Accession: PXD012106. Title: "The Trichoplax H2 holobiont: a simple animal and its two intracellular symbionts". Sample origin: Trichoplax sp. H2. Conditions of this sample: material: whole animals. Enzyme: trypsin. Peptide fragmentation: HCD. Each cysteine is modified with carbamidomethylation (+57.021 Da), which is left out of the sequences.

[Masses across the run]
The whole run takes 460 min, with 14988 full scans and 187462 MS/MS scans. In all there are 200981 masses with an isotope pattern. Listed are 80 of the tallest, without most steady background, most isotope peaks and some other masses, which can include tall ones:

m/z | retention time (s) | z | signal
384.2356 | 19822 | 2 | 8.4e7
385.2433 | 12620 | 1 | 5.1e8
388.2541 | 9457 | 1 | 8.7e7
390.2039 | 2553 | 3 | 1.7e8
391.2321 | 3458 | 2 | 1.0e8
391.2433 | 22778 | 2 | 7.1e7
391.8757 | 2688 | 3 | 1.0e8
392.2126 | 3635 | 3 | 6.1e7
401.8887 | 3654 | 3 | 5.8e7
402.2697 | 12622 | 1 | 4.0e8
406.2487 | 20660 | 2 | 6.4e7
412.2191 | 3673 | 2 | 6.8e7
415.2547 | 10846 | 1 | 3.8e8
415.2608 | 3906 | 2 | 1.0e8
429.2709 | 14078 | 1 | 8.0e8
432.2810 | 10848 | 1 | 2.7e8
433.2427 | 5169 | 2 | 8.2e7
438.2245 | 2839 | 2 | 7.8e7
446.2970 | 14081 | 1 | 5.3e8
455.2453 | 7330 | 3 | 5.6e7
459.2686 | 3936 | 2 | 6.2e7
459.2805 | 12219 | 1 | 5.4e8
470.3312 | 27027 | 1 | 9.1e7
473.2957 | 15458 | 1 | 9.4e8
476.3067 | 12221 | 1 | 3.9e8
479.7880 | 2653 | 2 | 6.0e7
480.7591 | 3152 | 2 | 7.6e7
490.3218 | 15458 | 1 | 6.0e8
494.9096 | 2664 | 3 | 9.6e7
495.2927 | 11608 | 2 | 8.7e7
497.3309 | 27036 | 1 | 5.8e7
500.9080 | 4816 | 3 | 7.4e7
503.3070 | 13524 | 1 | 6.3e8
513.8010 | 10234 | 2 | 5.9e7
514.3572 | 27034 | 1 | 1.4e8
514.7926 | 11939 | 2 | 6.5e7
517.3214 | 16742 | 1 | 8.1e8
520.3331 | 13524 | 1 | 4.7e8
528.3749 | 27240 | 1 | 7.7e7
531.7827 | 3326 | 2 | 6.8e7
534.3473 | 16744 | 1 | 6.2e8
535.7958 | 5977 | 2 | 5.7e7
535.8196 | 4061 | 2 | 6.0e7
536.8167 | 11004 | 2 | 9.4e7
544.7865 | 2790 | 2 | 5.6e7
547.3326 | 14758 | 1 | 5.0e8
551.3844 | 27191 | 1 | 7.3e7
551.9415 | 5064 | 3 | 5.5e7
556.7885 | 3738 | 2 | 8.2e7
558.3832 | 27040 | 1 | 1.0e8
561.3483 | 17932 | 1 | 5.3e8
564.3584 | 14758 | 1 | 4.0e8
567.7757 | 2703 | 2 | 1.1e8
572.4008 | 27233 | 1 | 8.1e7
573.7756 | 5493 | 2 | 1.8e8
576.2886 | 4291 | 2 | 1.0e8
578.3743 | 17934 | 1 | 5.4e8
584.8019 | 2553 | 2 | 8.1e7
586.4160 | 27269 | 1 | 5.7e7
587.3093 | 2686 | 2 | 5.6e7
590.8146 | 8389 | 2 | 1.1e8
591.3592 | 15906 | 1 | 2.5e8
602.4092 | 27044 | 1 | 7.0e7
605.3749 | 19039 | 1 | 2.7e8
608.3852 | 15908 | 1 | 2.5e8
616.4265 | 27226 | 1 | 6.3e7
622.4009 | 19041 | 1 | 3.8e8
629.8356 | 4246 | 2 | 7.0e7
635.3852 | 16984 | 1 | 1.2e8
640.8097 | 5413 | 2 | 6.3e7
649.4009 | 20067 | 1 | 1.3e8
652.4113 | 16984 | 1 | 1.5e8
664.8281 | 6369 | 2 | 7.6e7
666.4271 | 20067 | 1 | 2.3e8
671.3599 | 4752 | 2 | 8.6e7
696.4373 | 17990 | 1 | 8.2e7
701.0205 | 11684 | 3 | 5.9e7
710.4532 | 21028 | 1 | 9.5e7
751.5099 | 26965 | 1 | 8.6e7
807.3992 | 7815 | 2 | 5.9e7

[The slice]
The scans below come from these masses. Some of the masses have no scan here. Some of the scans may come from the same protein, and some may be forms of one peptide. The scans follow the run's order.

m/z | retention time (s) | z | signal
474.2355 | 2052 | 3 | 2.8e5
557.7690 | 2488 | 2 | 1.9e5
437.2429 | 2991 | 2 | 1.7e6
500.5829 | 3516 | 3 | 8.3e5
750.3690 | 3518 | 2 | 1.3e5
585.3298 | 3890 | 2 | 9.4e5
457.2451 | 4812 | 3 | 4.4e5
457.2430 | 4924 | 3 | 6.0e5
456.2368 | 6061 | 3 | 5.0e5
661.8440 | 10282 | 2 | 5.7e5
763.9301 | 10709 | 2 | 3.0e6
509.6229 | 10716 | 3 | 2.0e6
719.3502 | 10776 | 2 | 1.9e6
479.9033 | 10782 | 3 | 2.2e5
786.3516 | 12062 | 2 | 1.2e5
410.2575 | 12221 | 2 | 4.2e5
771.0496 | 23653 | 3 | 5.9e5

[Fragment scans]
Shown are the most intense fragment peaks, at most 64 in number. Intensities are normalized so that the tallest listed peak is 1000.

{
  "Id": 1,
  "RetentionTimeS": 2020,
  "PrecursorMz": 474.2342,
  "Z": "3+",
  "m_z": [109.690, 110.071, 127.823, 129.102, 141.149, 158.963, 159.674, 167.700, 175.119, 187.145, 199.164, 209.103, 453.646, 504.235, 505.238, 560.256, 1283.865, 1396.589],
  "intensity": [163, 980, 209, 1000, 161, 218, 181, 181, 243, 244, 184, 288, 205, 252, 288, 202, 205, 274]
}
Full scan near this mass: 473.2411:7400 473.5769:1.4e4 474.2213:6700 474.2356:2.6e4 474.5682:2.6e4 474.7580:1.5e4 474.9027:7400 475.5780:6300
Labelled peaks: nothing assigned
Sequence: no confident match

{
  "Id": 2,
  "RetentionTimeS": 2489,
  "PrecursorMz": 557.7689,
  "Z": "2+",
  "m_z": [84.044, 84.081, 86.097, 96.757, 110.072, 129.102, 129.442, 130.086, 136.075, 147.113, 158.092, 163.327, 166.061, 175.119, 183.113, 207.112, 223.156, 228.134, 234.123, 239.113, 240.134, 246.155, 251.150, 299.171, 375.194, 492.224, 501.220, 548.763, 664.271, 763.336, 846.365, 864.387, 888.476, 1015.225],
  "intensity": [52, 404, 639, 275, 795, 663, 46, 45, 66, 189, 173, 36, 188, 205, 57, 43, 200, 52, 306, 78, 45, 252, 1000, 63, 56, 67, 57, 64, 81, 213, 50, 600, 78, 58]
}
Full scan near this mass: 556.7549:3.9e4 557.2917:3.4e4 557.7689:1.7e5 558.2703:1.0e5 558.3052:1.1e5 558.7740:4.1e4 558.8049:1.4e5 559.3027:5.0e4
Labelled peaks: 175.12 y1+; 246.16 y2+; 375.19 y3+; 664.27 y5+; 763.34 y6+; 864.39 y7+; 501.22 y8++; 251.15 b2+; 158.09 y1-NH3+; 846.37 y7-H2O+; 492.22 y8-H2O++; 223.16 a2+; 548.76 precursor-H2O++; 239.11 int HT; 84.04 E-H2O immonium; 86.10 L/I immonium; 110.07 H immonium
Sequence: LHTVCEEAR
Certainty: 99%
Could also be: none
From: Lipoyl synthase, mitochondrial (TRIADDRAFT_38449, B3SBB5, Trichoplax adhaerens)

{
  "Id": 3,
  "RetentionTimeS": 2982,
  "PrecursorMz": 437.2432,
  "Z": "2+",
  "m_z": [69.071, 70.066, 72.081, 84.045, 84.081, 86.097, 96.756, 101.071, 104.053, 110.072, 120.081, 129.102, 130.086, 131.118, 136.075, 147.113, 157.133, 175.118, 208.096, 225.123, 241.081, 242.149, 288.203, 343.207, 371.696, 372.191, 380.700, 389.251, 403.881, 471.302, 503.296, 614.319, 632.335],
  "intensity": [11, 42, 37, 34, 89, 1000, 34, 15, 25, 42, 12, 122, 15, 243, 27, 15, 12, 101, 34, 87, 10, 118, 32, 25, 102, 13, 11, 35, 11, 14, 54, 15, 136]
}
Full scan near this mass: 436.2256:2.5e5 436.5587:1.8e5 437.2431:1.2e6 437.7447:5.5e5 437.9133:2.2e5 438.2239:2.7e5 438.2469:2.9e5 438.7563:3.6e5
Labelled peaks: 175.12 y1+; 288.20 y2+; 389.25 y3+; 503.30 y4+; 632.34 y5+; 380.70 y6++; 242.15 b2+; 614.32 y5-H2O+; 371.70 y6-H2O++; 372.19 y6-NH3++; 225.12 b2-NH3+; 84.05 E-H2O immonium; 86.10 L/I immonium; 101.07 Q immonium
Sequence: LQENTLR
Certainty: 99%
Could also be: none
From: 2-amino-3-ketobutyrate coenzyme A ligase, mitochondrial (TRIADDRAFT_19375, B3RKQ9, Trichoplax adhaerens)

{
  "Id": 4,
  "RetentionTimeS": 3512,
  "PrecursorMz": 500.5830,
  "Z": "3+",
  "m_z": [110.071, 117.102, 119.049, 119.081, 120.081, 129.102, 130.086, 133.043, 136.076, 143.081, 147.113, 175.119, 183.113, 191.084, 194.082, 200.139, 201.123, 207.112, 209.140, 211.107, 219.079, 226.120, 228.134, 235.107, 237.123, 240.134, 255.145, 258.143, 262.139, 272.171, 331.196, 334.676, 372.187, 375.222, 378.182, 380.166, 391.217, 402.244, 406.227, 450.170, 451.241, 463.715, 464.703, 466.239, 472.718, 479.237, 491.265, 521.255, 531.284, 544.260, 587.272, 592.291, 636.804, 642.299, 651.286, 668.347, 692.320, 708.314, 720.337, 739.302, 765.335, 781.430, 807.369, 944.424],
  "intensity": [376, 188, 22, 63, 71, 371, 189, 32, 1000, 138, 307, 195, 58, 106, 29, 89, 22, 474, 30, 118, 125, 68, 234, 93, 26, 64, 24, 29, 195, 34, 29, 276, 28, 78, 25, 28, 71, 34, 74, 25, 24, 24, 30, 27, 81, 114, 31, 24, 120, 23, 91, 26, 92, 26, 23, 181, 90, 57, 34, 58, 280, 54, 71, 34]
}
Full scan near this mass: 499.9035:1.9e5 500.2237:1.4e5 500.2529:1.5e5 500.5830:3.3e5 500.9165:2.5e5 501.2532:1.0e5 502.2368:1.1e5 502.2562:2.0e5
Labelled peaks: 147.11 y1+; 262.14 y2+; 375.22 y3+; 720.34 y6+; 807.37 y7+; 944.42 y8+; 472.72 y8++; 587.27 y11++; 636.80 y12++; 228.13 b2+; 129.10 y1-H2O+; 130.09 y1-NH3+; 463.72 y8-H2O++; 692.32 y13-NH3++; 211.11 b2-NH3+; 200.14 a2+; 240.13 int VSA-H2O; 258.14 int VSA; 110.07 H immonium
Sequence: VQVSAAHSTEDIDK
Certainty: 99%
Could also be: none
From: 2-amino-3-ketobutyrate coenzyme A ligase, mitochondrial (TRIADDRAFT_19375, B3RKQ9, Trichoplax adhaerens)
Probable co-eluting peptide: HGQGVYTYADTGTK (3+, m/z 499.90): 380.17 b4+; 406.23 y4+; 479.24 b5+; 521.26 y5+; 592.29 y6+; 642.30 b6+

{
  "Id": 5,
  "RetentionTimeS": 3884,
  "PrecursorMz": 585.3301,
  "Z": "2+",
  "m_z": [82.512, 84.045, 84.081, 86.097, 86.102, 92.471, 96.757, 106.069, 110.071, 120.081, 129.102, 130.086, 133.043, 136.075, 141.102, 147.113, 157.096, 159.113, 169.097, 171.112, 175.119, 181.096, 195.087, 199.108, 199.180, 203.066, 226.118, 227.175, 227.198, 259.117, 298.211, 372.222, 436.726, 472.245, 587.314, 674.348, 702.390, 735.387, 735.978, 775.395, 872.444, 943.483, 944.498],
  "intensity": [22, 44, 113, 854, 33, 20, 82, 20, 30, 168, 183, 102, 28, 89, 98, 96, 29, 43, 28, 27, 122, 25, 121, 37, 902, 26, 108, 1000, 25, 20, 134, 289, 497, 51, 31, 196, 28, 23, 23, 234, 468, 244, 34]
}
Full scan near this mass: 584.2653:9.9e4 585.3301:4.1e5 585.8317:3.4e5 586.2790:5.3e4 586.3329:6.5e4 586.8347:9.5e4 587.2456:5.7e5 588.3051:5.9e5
Labelled peaks: 147.11 y1+; 372.22 y3+; 587.31 y5+; 674.35 y6+; 775.40 y7+; 872.44 y8+; 436.73 y8++; 943.48 y9+; 472.25 y9++; 227.18 b2+; 298.21 b3+; 129.10 y1-H2O+; 130.09 y1-NH3+; 199.18 a2+; 141.10 int AP-CO; 169.10 int AP; 171.11 int PT-CO; 181.10 int PT-H2O; 199.11 int PT; 226.12 int QP; 84.05 Q-NH3 immonium; 84.08 K-NH3 immonium; 86.10 L/I immonium
Sequence: ILAPTSSQPQK
Certainty: 99%
Could also be: none
From: ELYS beta-propeller domain-containing protein (TRIADDRAFT_57661, B3S026, Trichoplax adhaerens)

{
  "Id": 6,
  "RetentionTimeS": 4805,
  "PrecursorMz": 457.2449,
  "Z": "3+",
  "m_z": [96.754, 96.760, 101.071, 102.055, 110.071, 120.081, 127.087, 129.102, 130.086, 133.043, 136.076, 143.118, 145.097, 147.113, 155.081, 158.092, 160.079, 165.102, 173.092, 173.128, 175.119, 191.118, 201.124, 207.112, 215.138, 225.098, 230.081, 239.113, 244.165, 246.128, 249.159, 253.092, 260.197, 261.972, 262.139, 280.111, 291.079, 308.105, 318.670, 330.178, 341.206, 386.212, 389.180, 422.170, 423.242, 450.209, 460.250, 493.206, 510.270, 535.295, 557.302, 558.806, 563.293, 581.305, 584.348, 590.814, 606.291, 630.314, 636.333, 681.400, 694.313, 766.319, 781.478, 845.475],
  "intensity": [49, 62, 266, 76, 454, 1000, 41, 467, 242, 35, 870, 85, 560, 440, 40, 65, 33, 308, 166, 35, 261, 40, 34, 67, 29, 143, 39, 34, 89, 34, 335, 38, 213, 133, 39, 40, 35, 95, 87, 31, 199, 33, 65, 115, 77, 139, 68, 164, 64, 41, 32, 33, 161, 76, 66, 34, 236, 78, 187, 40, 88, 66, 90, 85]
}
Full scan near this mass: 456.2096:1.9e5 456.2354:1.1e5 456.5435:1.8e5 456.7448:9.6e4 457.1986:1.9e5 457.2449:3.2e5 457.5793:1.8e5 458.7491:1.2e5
Labelled peaks: 147.11 y1+; 260.20 y2+; 845.48 y7+; 423.24 y7++; 535.30 y9++; 173.09 b2+; 129.10 y1-H2O+; 130.09 y1-NH3+; 781.48 y7-CH4SO+; 155.08 b2-H2O+; 145.10 a2+; 450.21 int QSHP; 101.07 Q immonium; 102.06 E immonium; 110.07 H immonium
Sequence: TAQSHPM[Oxidation]LVELK
Certainty: 90%
Could also be: none
From: U6 snRNA-associated Sm-like protein LSm4 (LSM4, B3RII7, Trichoplax adhaerens)

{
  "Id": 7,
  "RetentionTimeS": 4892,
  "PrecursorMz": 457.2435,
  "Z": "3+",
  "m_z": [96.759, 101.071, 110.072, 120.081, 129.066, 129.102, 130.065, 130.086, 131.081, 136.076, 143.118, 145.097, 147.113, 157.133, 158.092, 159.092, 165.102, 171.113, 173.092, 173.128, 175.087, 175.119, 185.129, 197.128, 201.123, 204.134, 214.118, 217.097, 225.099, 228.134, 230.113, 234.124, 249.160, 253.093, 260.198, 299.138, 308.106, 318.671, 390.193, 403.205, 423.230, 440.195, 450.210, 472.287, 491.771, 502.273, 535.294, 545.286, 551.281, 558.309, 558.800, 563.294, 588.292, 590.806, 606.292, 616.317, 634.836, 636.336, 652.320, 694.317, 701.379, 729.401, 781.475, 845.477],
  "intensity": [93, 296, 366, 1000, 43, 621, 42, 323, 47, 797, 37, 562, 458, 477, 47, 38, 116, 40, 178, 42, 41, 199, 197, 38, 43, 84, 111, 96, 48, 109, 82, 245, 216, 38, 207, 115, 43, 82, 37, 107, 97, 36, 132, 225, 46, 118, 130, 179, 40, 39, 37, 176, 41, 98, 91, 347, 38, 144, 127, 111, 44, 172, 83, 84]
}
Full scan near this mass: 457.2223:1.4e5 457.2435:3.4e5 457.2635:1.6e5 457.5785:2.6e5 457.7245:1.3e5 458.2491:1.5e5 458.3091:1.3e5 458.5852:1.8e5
The same precursor as scan 6. Shared peaks include that scan's b2+, y1+, y2+, y7+ and y9++.
Labelled peaks: 147.11 y1+; 260.20 y2+; 845.48 y7+; 491.77 y8++; 535.29 y9++; 634.84 y11++; 173.09 b2+; 129.10 y1-H2O+; 130.09 y1-NH3+; 590.81 y10-NH3++; 145.10 a2+; 450.21 int QSHP; 101.07 Q immonium; 110.07 H immonium
Sequence: TAQSHPM[Oxidation]LVELK
Certainty: 99%
Could also be: none
From: U6 snRNA-associated Sm-like protein LSm4 (LSM4, B3RII7, Trichoplax adhaerens)
Probable co-eluting peptide: ALINVNNR (2+, m/z 457.26): 175.12 y1+; 185.13 b2+; 403.21 y3+; 502.27 y4+; 616.32 y5+; 729.40 y6+

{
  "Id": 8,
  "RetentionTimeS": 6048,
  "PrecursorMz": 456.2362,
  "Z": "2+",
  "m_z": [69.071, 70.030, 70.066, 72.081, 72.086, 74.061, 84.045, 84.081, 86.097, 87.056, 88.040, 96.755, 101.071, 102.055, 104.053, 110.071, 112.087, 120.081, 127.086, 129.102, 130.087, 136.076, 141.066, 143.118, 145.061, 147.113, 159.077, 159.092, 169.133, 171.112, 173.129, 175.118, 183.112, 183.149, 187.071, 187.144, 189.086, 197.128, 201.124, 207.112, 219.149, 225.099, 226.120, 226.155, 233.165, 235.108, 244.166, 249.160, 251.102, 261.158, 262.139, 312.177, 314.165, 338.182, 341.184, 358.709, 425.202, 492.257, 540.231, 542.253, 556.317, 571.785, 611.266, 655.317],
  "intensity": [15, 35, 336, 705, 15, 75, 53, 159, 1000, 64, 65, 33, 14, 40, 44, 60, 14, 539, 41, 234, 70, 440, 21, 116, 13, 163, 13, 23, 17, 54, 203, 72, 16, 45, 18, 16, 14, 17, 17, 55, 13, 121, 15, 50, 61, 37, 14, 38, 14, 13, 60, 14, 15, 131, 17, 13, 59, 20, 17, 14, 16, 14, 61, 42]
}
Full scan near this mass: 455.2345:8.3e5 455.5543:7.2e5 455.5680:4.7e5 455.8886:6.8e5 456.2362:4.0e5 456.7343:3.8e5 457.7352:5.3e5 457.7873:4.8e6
Labelled peaks: 147.11 y1+; 262.14 y2+; 425.20 y3+; 655.32 y5+; 129.10 y1-H2O+; 130.09 y1-NH3+; 72.08 V immonium; 84.05 Q-NH3 immonium; 84.08 K-NH3 immonium; 88.04 D immonium; 101.07 Q immonium; 104.05 M immonium; 136.08 Y immonium
Sequence: KQVMYDK
Certainty: 40%
Could also be: none
From: Uncharacterized protein (TRIADDRAFT_62767, B3SET4, Trichoplax adhaerens), if the peptide is right
Probable co-eluting peptide: SHLPGYVADYDK (3+, m/z 455.55): 225.10 b2+; 338.18 b3+; 492.26 b5+; 540.23 y4+; 611.27 y5+

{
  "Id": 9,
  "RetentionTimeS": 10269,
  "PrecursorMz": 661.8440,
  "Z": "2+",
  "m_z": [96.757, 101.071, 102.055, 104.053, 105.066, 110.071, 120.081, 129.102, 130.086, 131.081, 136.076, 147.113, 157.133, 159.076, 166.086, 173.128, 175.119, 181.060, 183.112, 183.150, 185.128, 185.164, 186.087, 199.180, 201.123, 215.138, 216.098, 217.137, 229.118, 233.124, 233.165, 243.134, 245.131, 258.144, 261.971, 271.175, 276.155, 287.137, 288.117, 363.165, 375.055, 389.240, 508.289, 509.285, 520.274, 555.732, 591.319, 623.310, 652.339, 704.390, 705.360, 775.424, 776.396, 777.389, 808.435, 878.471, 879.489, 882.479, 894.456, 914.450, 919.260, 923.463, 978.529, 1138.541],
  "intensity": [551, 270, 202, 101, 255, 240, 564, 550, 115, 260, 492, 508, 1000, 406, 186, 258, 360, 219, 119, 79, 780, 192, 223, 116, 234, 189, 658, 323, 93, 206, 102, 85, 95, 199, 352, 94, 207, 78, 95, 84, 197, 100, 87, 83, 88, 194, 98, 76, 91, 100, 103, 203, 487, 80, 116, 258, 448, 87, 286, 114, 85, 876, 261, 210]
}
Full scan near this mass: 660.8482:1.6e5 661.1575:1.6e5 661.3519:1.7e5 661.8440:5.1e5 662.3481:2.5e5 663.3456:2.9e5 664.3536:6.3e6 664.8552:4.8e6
Labelled peaks: 147.11 y1+; 276.16 y2+; 389.24 y3+; 520.27 y4+; 591.32 y5+; 705.36 y6+; 776.40 y7+; 923.46 y8+; 185.13 b2+; 129.10 y1-H2O+; 130.09 y1-NH3+; 258.14 y2-H2O+; 157.13 a2+; 287.14 int ASQ; 363.17 int SQF; 101.07 Q immonium; 102.06 E immonium; 104.05 M immonium; 120.08 F immonium
Sequence: LASQFANAMLEK
Certainty: 99%
Could also be: none
From: 2-amino-3-ketobutyrate coenzyme A ligase, mitochondrial (TRIADDRAFT_19375, B3RKQ9, Trichoplax adhaerens)

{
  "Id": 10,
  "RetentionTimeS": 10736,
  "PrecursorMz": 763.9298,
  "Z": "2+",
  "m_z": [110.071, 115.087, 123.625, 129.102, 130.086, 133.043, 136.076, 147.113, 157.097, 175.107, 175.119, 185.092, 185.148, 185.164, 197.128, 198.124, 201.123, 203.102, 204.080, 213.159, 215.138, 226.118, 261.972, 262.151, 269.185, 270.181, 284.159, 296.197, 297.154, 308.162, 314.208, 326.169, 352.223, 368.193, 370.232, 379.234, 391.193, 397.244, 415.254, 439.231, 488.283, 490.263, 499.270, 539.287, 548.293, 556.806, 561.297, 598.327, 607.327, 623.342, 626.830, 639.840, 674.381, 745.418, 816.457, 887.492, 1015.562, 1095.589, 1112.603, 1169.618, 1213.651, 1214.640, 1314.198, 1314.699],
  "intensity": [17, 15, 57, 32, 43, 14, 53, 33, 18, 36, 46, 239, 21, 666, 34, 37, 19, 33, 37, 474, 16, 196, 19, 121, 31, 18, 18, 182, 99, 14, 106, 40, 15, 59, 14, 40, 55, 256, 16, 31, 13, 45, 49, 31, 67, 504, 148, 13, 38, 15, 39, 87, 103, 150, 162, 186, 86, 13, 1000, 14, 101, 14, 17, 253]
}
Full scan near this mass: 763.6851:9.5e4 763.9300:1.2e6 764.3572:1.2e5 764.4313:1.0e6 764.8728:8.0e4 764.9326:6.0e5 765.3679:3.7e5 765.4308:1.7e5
Labelled peaks: 175.12 y1+; 262.15 y2+; 391.19 y3+; 490.26 y4+; 561.30 y5+; 674.38 y6+; 745.42 y7+; 816.46 y8+; 887.49 y9+; 1112.60 y11+; 556.81 y11++; 1213.65 y12+; 607.33 y12++; 1314.70 y13+; 213.16 b2+; 314.21 b3+; 415.25 b4+; 499.27 y10-H2O++; 548.29 y11-NH3++; 598.33 y12-H2O++; 296.20 b3-H2O+; 397.24 b4-H2O+; 623.34 b6-NH3+; 185.16 a2+; 175.11 int TT-CO; 185.09 int TT-H2O; 197.13 int IT-H2O; 198.12 int PQ-CO; 203.10 int TT; 215.14 int IT; 226.12 int PQ; 297.15 int PQA; 368.19 int PQAA; 439.23 int PQAAA
Sequence: VITTPQAAAIAVESR
Certainty: 99%
Could also be: none
From: 2-amino-3-ketobutyrate coenzyme A ligase, mitochondrial (TRIADDRAFT_19375, B3RKQ9, Trichoplax adhaerens)

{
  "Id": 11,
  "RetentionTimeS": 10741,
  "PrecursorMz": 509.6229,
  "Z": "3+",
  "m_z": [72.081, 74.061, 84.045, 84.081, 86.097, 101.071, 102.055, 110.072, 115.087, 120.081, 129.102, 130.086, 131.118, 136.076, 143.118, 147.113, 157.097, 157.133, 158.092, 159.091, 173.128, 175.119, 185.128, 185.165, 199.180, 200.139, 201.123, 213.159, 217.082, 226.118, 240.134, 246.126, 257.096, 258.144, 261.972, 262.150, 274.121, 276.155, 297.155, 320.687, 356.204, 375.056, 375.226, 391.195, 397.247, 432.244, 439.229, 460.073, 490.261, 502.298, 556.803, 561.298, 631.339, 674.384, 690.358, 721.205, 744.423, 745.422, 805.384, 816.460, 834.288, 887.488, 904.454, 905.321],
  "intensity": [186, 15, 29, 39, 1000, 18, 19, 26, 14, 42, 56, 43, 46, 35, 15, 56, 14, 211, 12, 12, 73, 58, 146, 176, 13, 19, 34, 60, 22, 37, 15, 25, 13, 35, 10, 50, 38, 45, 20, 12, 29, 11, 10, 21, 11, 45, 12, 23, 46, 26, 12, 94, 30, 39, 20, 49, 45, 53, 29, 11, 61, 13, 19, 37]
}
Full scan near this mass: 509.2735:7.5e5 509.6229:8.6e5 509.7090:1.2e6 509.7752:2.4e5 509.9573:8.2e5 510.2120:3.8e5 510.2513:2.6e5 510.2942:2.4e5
Same neutral mass as scan 10, in a different charge state and at about the same time. The peaks in common include that scan's y3+, y4+, y5+, y6+, y7+, y8+, y9+ and y11++.
Labelled peaks: 175.12 y1+; 262.15 y2+; 391.20 y3+; 490.26 y4+; 561.30 y5+; 674.38 y6+; 745.42 y7+; 816.46 y8+; 887.49 y9+; 556.80 y11++; 213.16 b2+; 158.09 y1-NH3+; 397.25 b4-H2O+; 185.17 a2+; 157.13 int AI-CO; 185.13 int AI; 217.08 int ES; 226.12 int PQ; 297.16 int PQA; 439.23 int PQAAA; 72.08 V immonium; 74.06 T immonium; 84.05 E-H2O immonium; 86.10 L/I immonium; 101.07 Q immonium; 102.06 E immonium
Sequence: VITTPQAAAIAVESR
Certainty: 99%
Could also be: none
From: 2-amino-3-ketobutyrate coenzyme A ligase, mitochondrial (TRIADDRAFT_19375, B3RKQ9, Trichoplax adhaerens)
Probable co-eluting peptide: ICLEVLDR (2+, m/z 509.27): 274.12 b2+; 502.30 y4+; 631.34 y5+; 744.42 y6+; 904.45 y7+

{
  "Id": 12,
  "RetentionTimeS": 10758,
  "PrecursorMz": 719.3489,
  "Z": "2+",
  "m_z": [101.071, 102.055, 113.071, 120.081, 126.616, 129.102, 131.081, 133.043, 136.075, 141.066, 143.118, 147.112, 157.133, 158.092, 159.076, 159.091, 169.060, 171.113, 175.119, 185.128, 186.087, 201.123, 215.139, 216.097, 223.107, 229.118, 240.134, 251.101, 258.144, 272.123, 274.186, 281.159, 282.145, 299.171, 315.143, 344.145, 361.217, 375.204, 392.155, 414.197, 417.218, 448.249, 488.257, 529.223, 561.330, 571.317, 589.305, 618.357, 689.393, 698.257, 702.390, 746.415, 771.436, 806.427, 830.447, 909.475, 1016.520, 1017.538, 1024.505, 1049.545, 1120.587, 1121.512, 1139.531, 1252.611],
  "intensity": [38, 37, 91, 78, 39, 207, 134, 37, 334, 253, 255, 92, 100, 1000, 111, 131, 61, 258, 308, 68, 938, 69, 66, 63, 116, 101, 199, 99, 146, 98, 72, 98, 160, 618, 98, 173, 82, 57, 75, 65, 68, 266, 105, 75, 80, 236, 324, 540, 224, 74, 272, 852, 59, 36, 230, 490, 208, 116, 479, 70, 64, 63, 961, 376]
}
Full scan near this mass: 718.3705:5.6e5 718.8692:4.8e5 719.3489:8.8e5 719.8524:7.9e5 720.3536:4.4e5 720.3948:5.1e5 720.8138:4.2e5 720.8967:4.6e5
Labelled peaks: 175.12 y1+; 274.19 y2+; 361.22 y3+; 448.25 y4+; 561.33 y5+; 618.36 y6+; 689.39 y7+; 746.42 y8+; 909.48 y9+; 1024.51 y10+; 1139.53 y11+; 1252.61 y12+; 186.09 b2+; 299.17 b3+; 414.20 b4+; 529.22 b5+; 1121.51 y11-H2O+; 169.06 b2-NH3+; 281.16 b3-H2O+; 282.15 b3-NH3+; 158.09 a2+; 157.13 int AL-CO; 185.13 int AL; 201.12 int LS; 229.12 int LD; 344.15 int LDD; 136.08 Y immonium
Sequence: NALDDYGAGLSSVR
Certainty: 99%
Could also be: none
From: 2-amino-3-ketobutyrate coenzyme A ligase, mitochondrial (TRIADDRAFT_19375, B3RKQ9, Trichoplax adhaerens)
Probable co-eluting peptide: AVSYWQITANAGR (2+, m/z 718.87): 171.11 b2+; 258.14 b3+; 417.22 y4+; 488.26 y5+; 589.31 y6+; 702.39 y7+; 830.45 y8+; 1016.52 y9+

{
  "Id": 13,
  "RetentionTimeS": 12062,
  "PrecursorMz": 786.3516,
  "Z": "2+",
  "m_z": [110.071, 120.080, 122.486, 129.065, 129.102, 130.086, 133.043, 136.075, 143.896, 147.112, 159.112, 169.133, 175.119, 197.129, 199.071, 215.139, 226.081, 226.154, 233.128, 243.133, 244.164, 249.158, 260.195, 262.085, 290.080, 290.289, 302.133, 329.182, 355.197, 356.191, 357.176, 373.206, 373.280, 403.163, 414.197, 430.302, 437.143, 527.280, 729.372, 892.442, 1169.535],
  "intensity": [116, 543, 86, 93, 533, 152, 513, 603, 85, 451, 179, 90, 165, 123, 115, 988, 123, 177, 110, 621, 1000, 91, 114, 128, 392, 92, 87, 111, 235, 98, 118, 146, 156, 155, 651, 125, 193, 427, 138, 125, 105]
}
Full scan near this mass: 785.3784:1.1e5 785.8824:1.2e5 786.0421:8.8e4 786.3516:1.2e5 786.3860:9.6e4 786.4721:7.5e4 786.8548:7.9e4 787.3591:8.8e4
Labelled peaks: nothing assigned
Sequence: no peptide assigned

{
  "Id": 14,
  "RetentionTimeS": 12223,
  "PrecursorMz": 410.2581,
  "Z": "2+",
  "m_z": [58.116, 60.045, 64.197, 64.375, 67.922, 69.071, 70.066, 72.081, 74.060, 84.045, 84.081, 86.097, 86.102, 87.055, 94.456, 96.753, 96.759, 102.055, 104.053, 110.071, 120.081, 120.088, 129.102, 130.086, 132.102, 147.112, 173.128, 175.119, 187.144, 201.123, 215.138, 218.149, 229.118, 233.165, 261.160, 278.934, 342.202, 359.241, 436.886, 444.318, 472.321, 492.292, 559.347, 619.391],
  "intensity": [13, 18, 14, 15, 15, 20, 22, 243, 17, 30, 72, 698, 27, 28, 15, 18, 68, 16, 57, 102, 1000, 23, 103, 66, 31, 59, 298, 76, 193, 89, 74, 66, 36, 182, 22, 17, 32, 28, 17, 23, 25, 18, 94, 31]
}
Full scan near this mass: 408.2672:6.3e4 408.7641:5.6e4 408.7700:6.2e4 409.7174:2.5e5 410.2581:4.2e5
Labelled peaks: nothing assigned
Sequence: no confident match

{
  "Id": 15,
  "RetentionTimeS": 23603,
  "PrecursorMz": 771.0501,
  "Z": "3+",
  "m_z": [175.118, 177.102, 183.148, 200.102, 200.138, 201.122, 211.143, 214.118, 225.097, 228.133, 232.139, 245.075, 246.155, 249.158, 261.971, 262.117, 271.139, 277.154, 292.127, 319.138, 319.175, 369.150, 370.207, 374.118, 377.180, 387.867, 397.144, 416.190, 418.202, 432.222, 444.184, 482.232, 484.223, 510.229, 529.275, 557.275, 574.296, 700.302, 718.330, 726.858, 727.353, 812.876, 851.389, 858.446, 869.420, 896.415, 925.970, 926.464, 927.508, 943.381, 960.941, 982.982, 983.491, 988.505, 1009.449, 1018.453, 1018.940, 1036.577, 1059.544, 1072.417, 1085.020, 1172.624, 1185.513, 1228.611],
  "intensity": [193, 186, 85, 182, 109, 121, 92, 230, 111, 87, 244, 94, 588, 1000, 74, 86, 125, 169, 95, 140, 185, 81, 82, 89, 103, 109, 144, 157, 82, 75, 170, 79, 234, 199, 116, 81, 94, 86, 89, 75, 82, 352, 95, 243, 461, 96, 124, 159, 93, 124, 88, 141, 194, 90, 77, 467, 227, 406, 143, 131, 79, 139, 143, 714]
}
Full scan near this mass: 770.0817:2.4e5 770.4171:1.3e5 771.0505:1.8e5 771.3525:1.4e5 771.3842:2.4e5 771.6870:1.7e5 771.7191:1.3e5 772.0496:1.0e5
Labelled peaks: 175.12 y1+; 246.16 y2+; 418.20 y4+; 858.45 y8+; 1228.61 y11+; 726.86 y13++; 812.88 y15++; 869.42 y16++; 925.97 y17++; 982.98 y18++; 1085.02 y20++; 200.10 b3+; 574.30 b6+; 444.18 b5-NH3+; 557.28 b6-NH3+; 319.14 int GFN; 397.14 int GDSH; 432.22 int GFNI; 727.35 y13++ 13C; 926.46 y17++ 13C; 983.49 y18++ 13C
Sequence: AAGFNIIGDSHPICPVMLGDAR
Certainty: 99%
Could also be: none
From: 2-amino-3-ketobutyrate coenzyme A ligase, mitochondrial (TRIADDRAFT_19375, B3RKQ9, Trichoplax adhaerens)
Probable co-eluting peptide: YIDEEVQHLLEGADTDHDGR (3+, m/z 771.35): 232.14 y2+; 277.15 b2+; 484.22 y4+; 700.30 y6+; 943.38 y9+; 1072.42 y10+; 1185.51 y11+

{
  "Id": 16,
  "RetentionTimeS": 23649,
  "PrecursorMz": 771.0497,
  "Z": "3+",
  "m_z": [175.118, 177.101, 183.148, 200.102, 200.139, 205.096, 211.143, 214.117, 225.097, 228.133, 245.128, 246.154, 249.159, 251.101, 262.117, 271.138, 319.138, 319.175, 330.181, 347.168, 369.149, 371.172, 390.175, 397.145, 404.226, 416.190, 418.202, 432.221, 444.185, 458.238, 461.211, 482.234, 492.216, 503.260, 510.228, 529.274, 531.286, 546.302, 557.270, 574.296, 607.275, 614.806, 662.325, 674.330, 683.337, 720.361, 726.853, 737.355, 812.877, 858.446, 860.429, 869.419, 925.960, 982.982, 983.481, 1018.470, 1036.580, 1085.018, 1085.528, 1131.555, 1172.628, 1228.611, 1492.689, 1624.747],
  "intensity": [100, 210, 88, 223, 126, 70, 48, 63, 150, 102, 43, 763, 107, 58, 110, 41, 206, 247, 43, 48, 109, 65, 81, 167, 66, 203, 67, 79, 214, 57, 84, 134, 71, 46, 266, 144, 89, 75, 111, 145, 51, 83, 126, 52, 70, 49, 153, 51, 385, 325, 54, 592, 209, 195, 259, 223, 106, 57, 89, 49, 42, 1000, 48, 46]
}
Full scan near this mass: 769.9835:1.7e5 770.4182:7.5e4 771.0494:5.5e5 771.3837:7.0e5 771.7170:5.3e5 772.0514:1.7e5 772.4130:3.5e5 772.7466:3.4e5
Same precursor as scan 15. Shared peaks include that scan's y8+, y11+, y13++, y15++, y16++, y17++, y18++ and y20++.
Labelled peaks: 175.12 y1+; 246.15 y2+; 418.20 y4+; 531.29 y5+; 662.33 y6+; 858.45 y8+; 1018.47 y9+; 1131.56 y10+; 1228.61 y11+; 614.81 y11++; 683.34 y12++; 726.85 y13++; 1624.75 y15+; 812.88 y15++; 869.42 y16++; 925.96 y17++; 982.98 y18++; 1085.02 y20++; 200.10 b3+; 347.17 b4+; 461.21 b5+; 574.30 b6+; 674.33 y12-H2O++; 444.19 b5-NH3+; 557.27 b6-NH3+; 319.18 a4+; 546.30 a6+; 177.10 int GF-CO; 183.15 int PI-CO; 200.14 int NI-CO; 205.10 int GF; 211.14 int PI; 225.10 int SH; 228.13 int NI; 262.12 int FN; 319.14 int GFN; 371.17 int PIC; 390.18 int AGFN; 397.15 int GDSH; 432.22 int GFNI; 983.48 y18++ 13C; 1085.53 y20++ 13C
Sequence: AAGFNIIGDSHPICPVMLGDAR
Certainty: 99%
Could also be: none
From: 2-amino-3-ketobutyrate coenzyme A ligase, mitochondrial (TRIADDRAFT_19375, B3RKQ9, Trichoplax adhaerens)

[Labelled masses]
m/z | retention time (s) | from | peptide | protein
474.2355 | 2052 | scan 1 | not assigned | -
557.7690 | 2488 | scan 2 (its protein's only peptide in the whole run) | LHTVCEEAR | TRIADDRAFT_38449 (rests on one peptide)
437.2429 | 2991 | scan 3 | LQENTLR | 2-amino-3-ketobutyrate coenzyme A ligase, mitochondrial (B3RKQ9)
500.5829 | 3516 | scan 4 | VQVSAAHSTEDIDK | 2-amino-3-ketobutyrate coenzyme A ligase, mitochondrial (B3RKQ9)
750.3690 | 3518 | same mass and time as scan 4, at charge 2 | VQVSAAHSTEDIDK | 2-amino-3-ketobutyrate coenzyme A ligase, mitochondrial (B3RKQ9)
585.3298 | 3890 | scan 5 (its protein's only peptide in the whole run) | ILAPTSSQPQK | ELYS beta-propeller domain-containing protein (B3S026) (rests on one peptide)
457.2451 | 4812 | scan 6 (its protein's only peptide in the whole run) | TAQSHPM[Oxidation]LVELK | LSM4 (rests on one peptide)
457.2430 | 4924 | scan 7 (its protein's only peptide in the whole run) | TAQSHPM[Oxidation]LVELK | LSM4 (rests on one peptide)
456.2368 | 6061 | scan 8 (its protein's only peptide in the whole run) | KQVMYDK (only a guess) | Uncharacterized protein (B3SET4), if the peptide is right (rests on one peptide)
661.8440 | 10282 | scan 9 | LASQFANAMLEK | 2-amino-3-ketobutyrate coenzyme A ligase, mitochondrial (B3RKQ9)
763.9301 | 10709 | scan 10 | VITTPQAAAIAVESR | 2-amino-3-ketobutyrate coenzyme A ligase, mitochondrial (B3RKQ9)
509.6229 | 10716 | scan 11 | VITTPQAAAIAVESR | 2-amino-3-ketobutyrate coenzyme A ligase, mitochondrial (B3RKQ9)
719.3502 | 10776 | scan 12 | NALDDYGAGLSSVR | 2-amino-3-ketobutyrate coenzyme A ligase, mitochondrial (B3RKQ9)
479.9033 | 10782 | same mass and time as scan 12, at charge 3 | NALDDYGAGLSSVR | 2-amino-3-ketobutyrate coenzyme A ligase, mitochondrial (B3RKQ9)
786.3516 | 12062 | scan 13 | not assigned | -
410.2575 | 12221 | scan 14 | not assigned | -
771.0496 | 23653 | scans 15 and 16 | AAGFNIIGDSHPICPVMLGDAR | 2-amino-3-ketobutyrate coenzyme A ligase, mitochondrial (B3RKQ9)

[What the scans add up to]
- Scans 3, 4, 9, 10, 11, 12, 15 and 16: 6 peptides of 2-amino-3-ketobutyrate coenzyme A ligase, mitochondrial (TRIADDRAFT_19375, B3RKQ9, Trichoplax adhaerens). These scans cover residues 16-30, 57-70, 290-296, 303-336 and 357-370 of its 386 residues.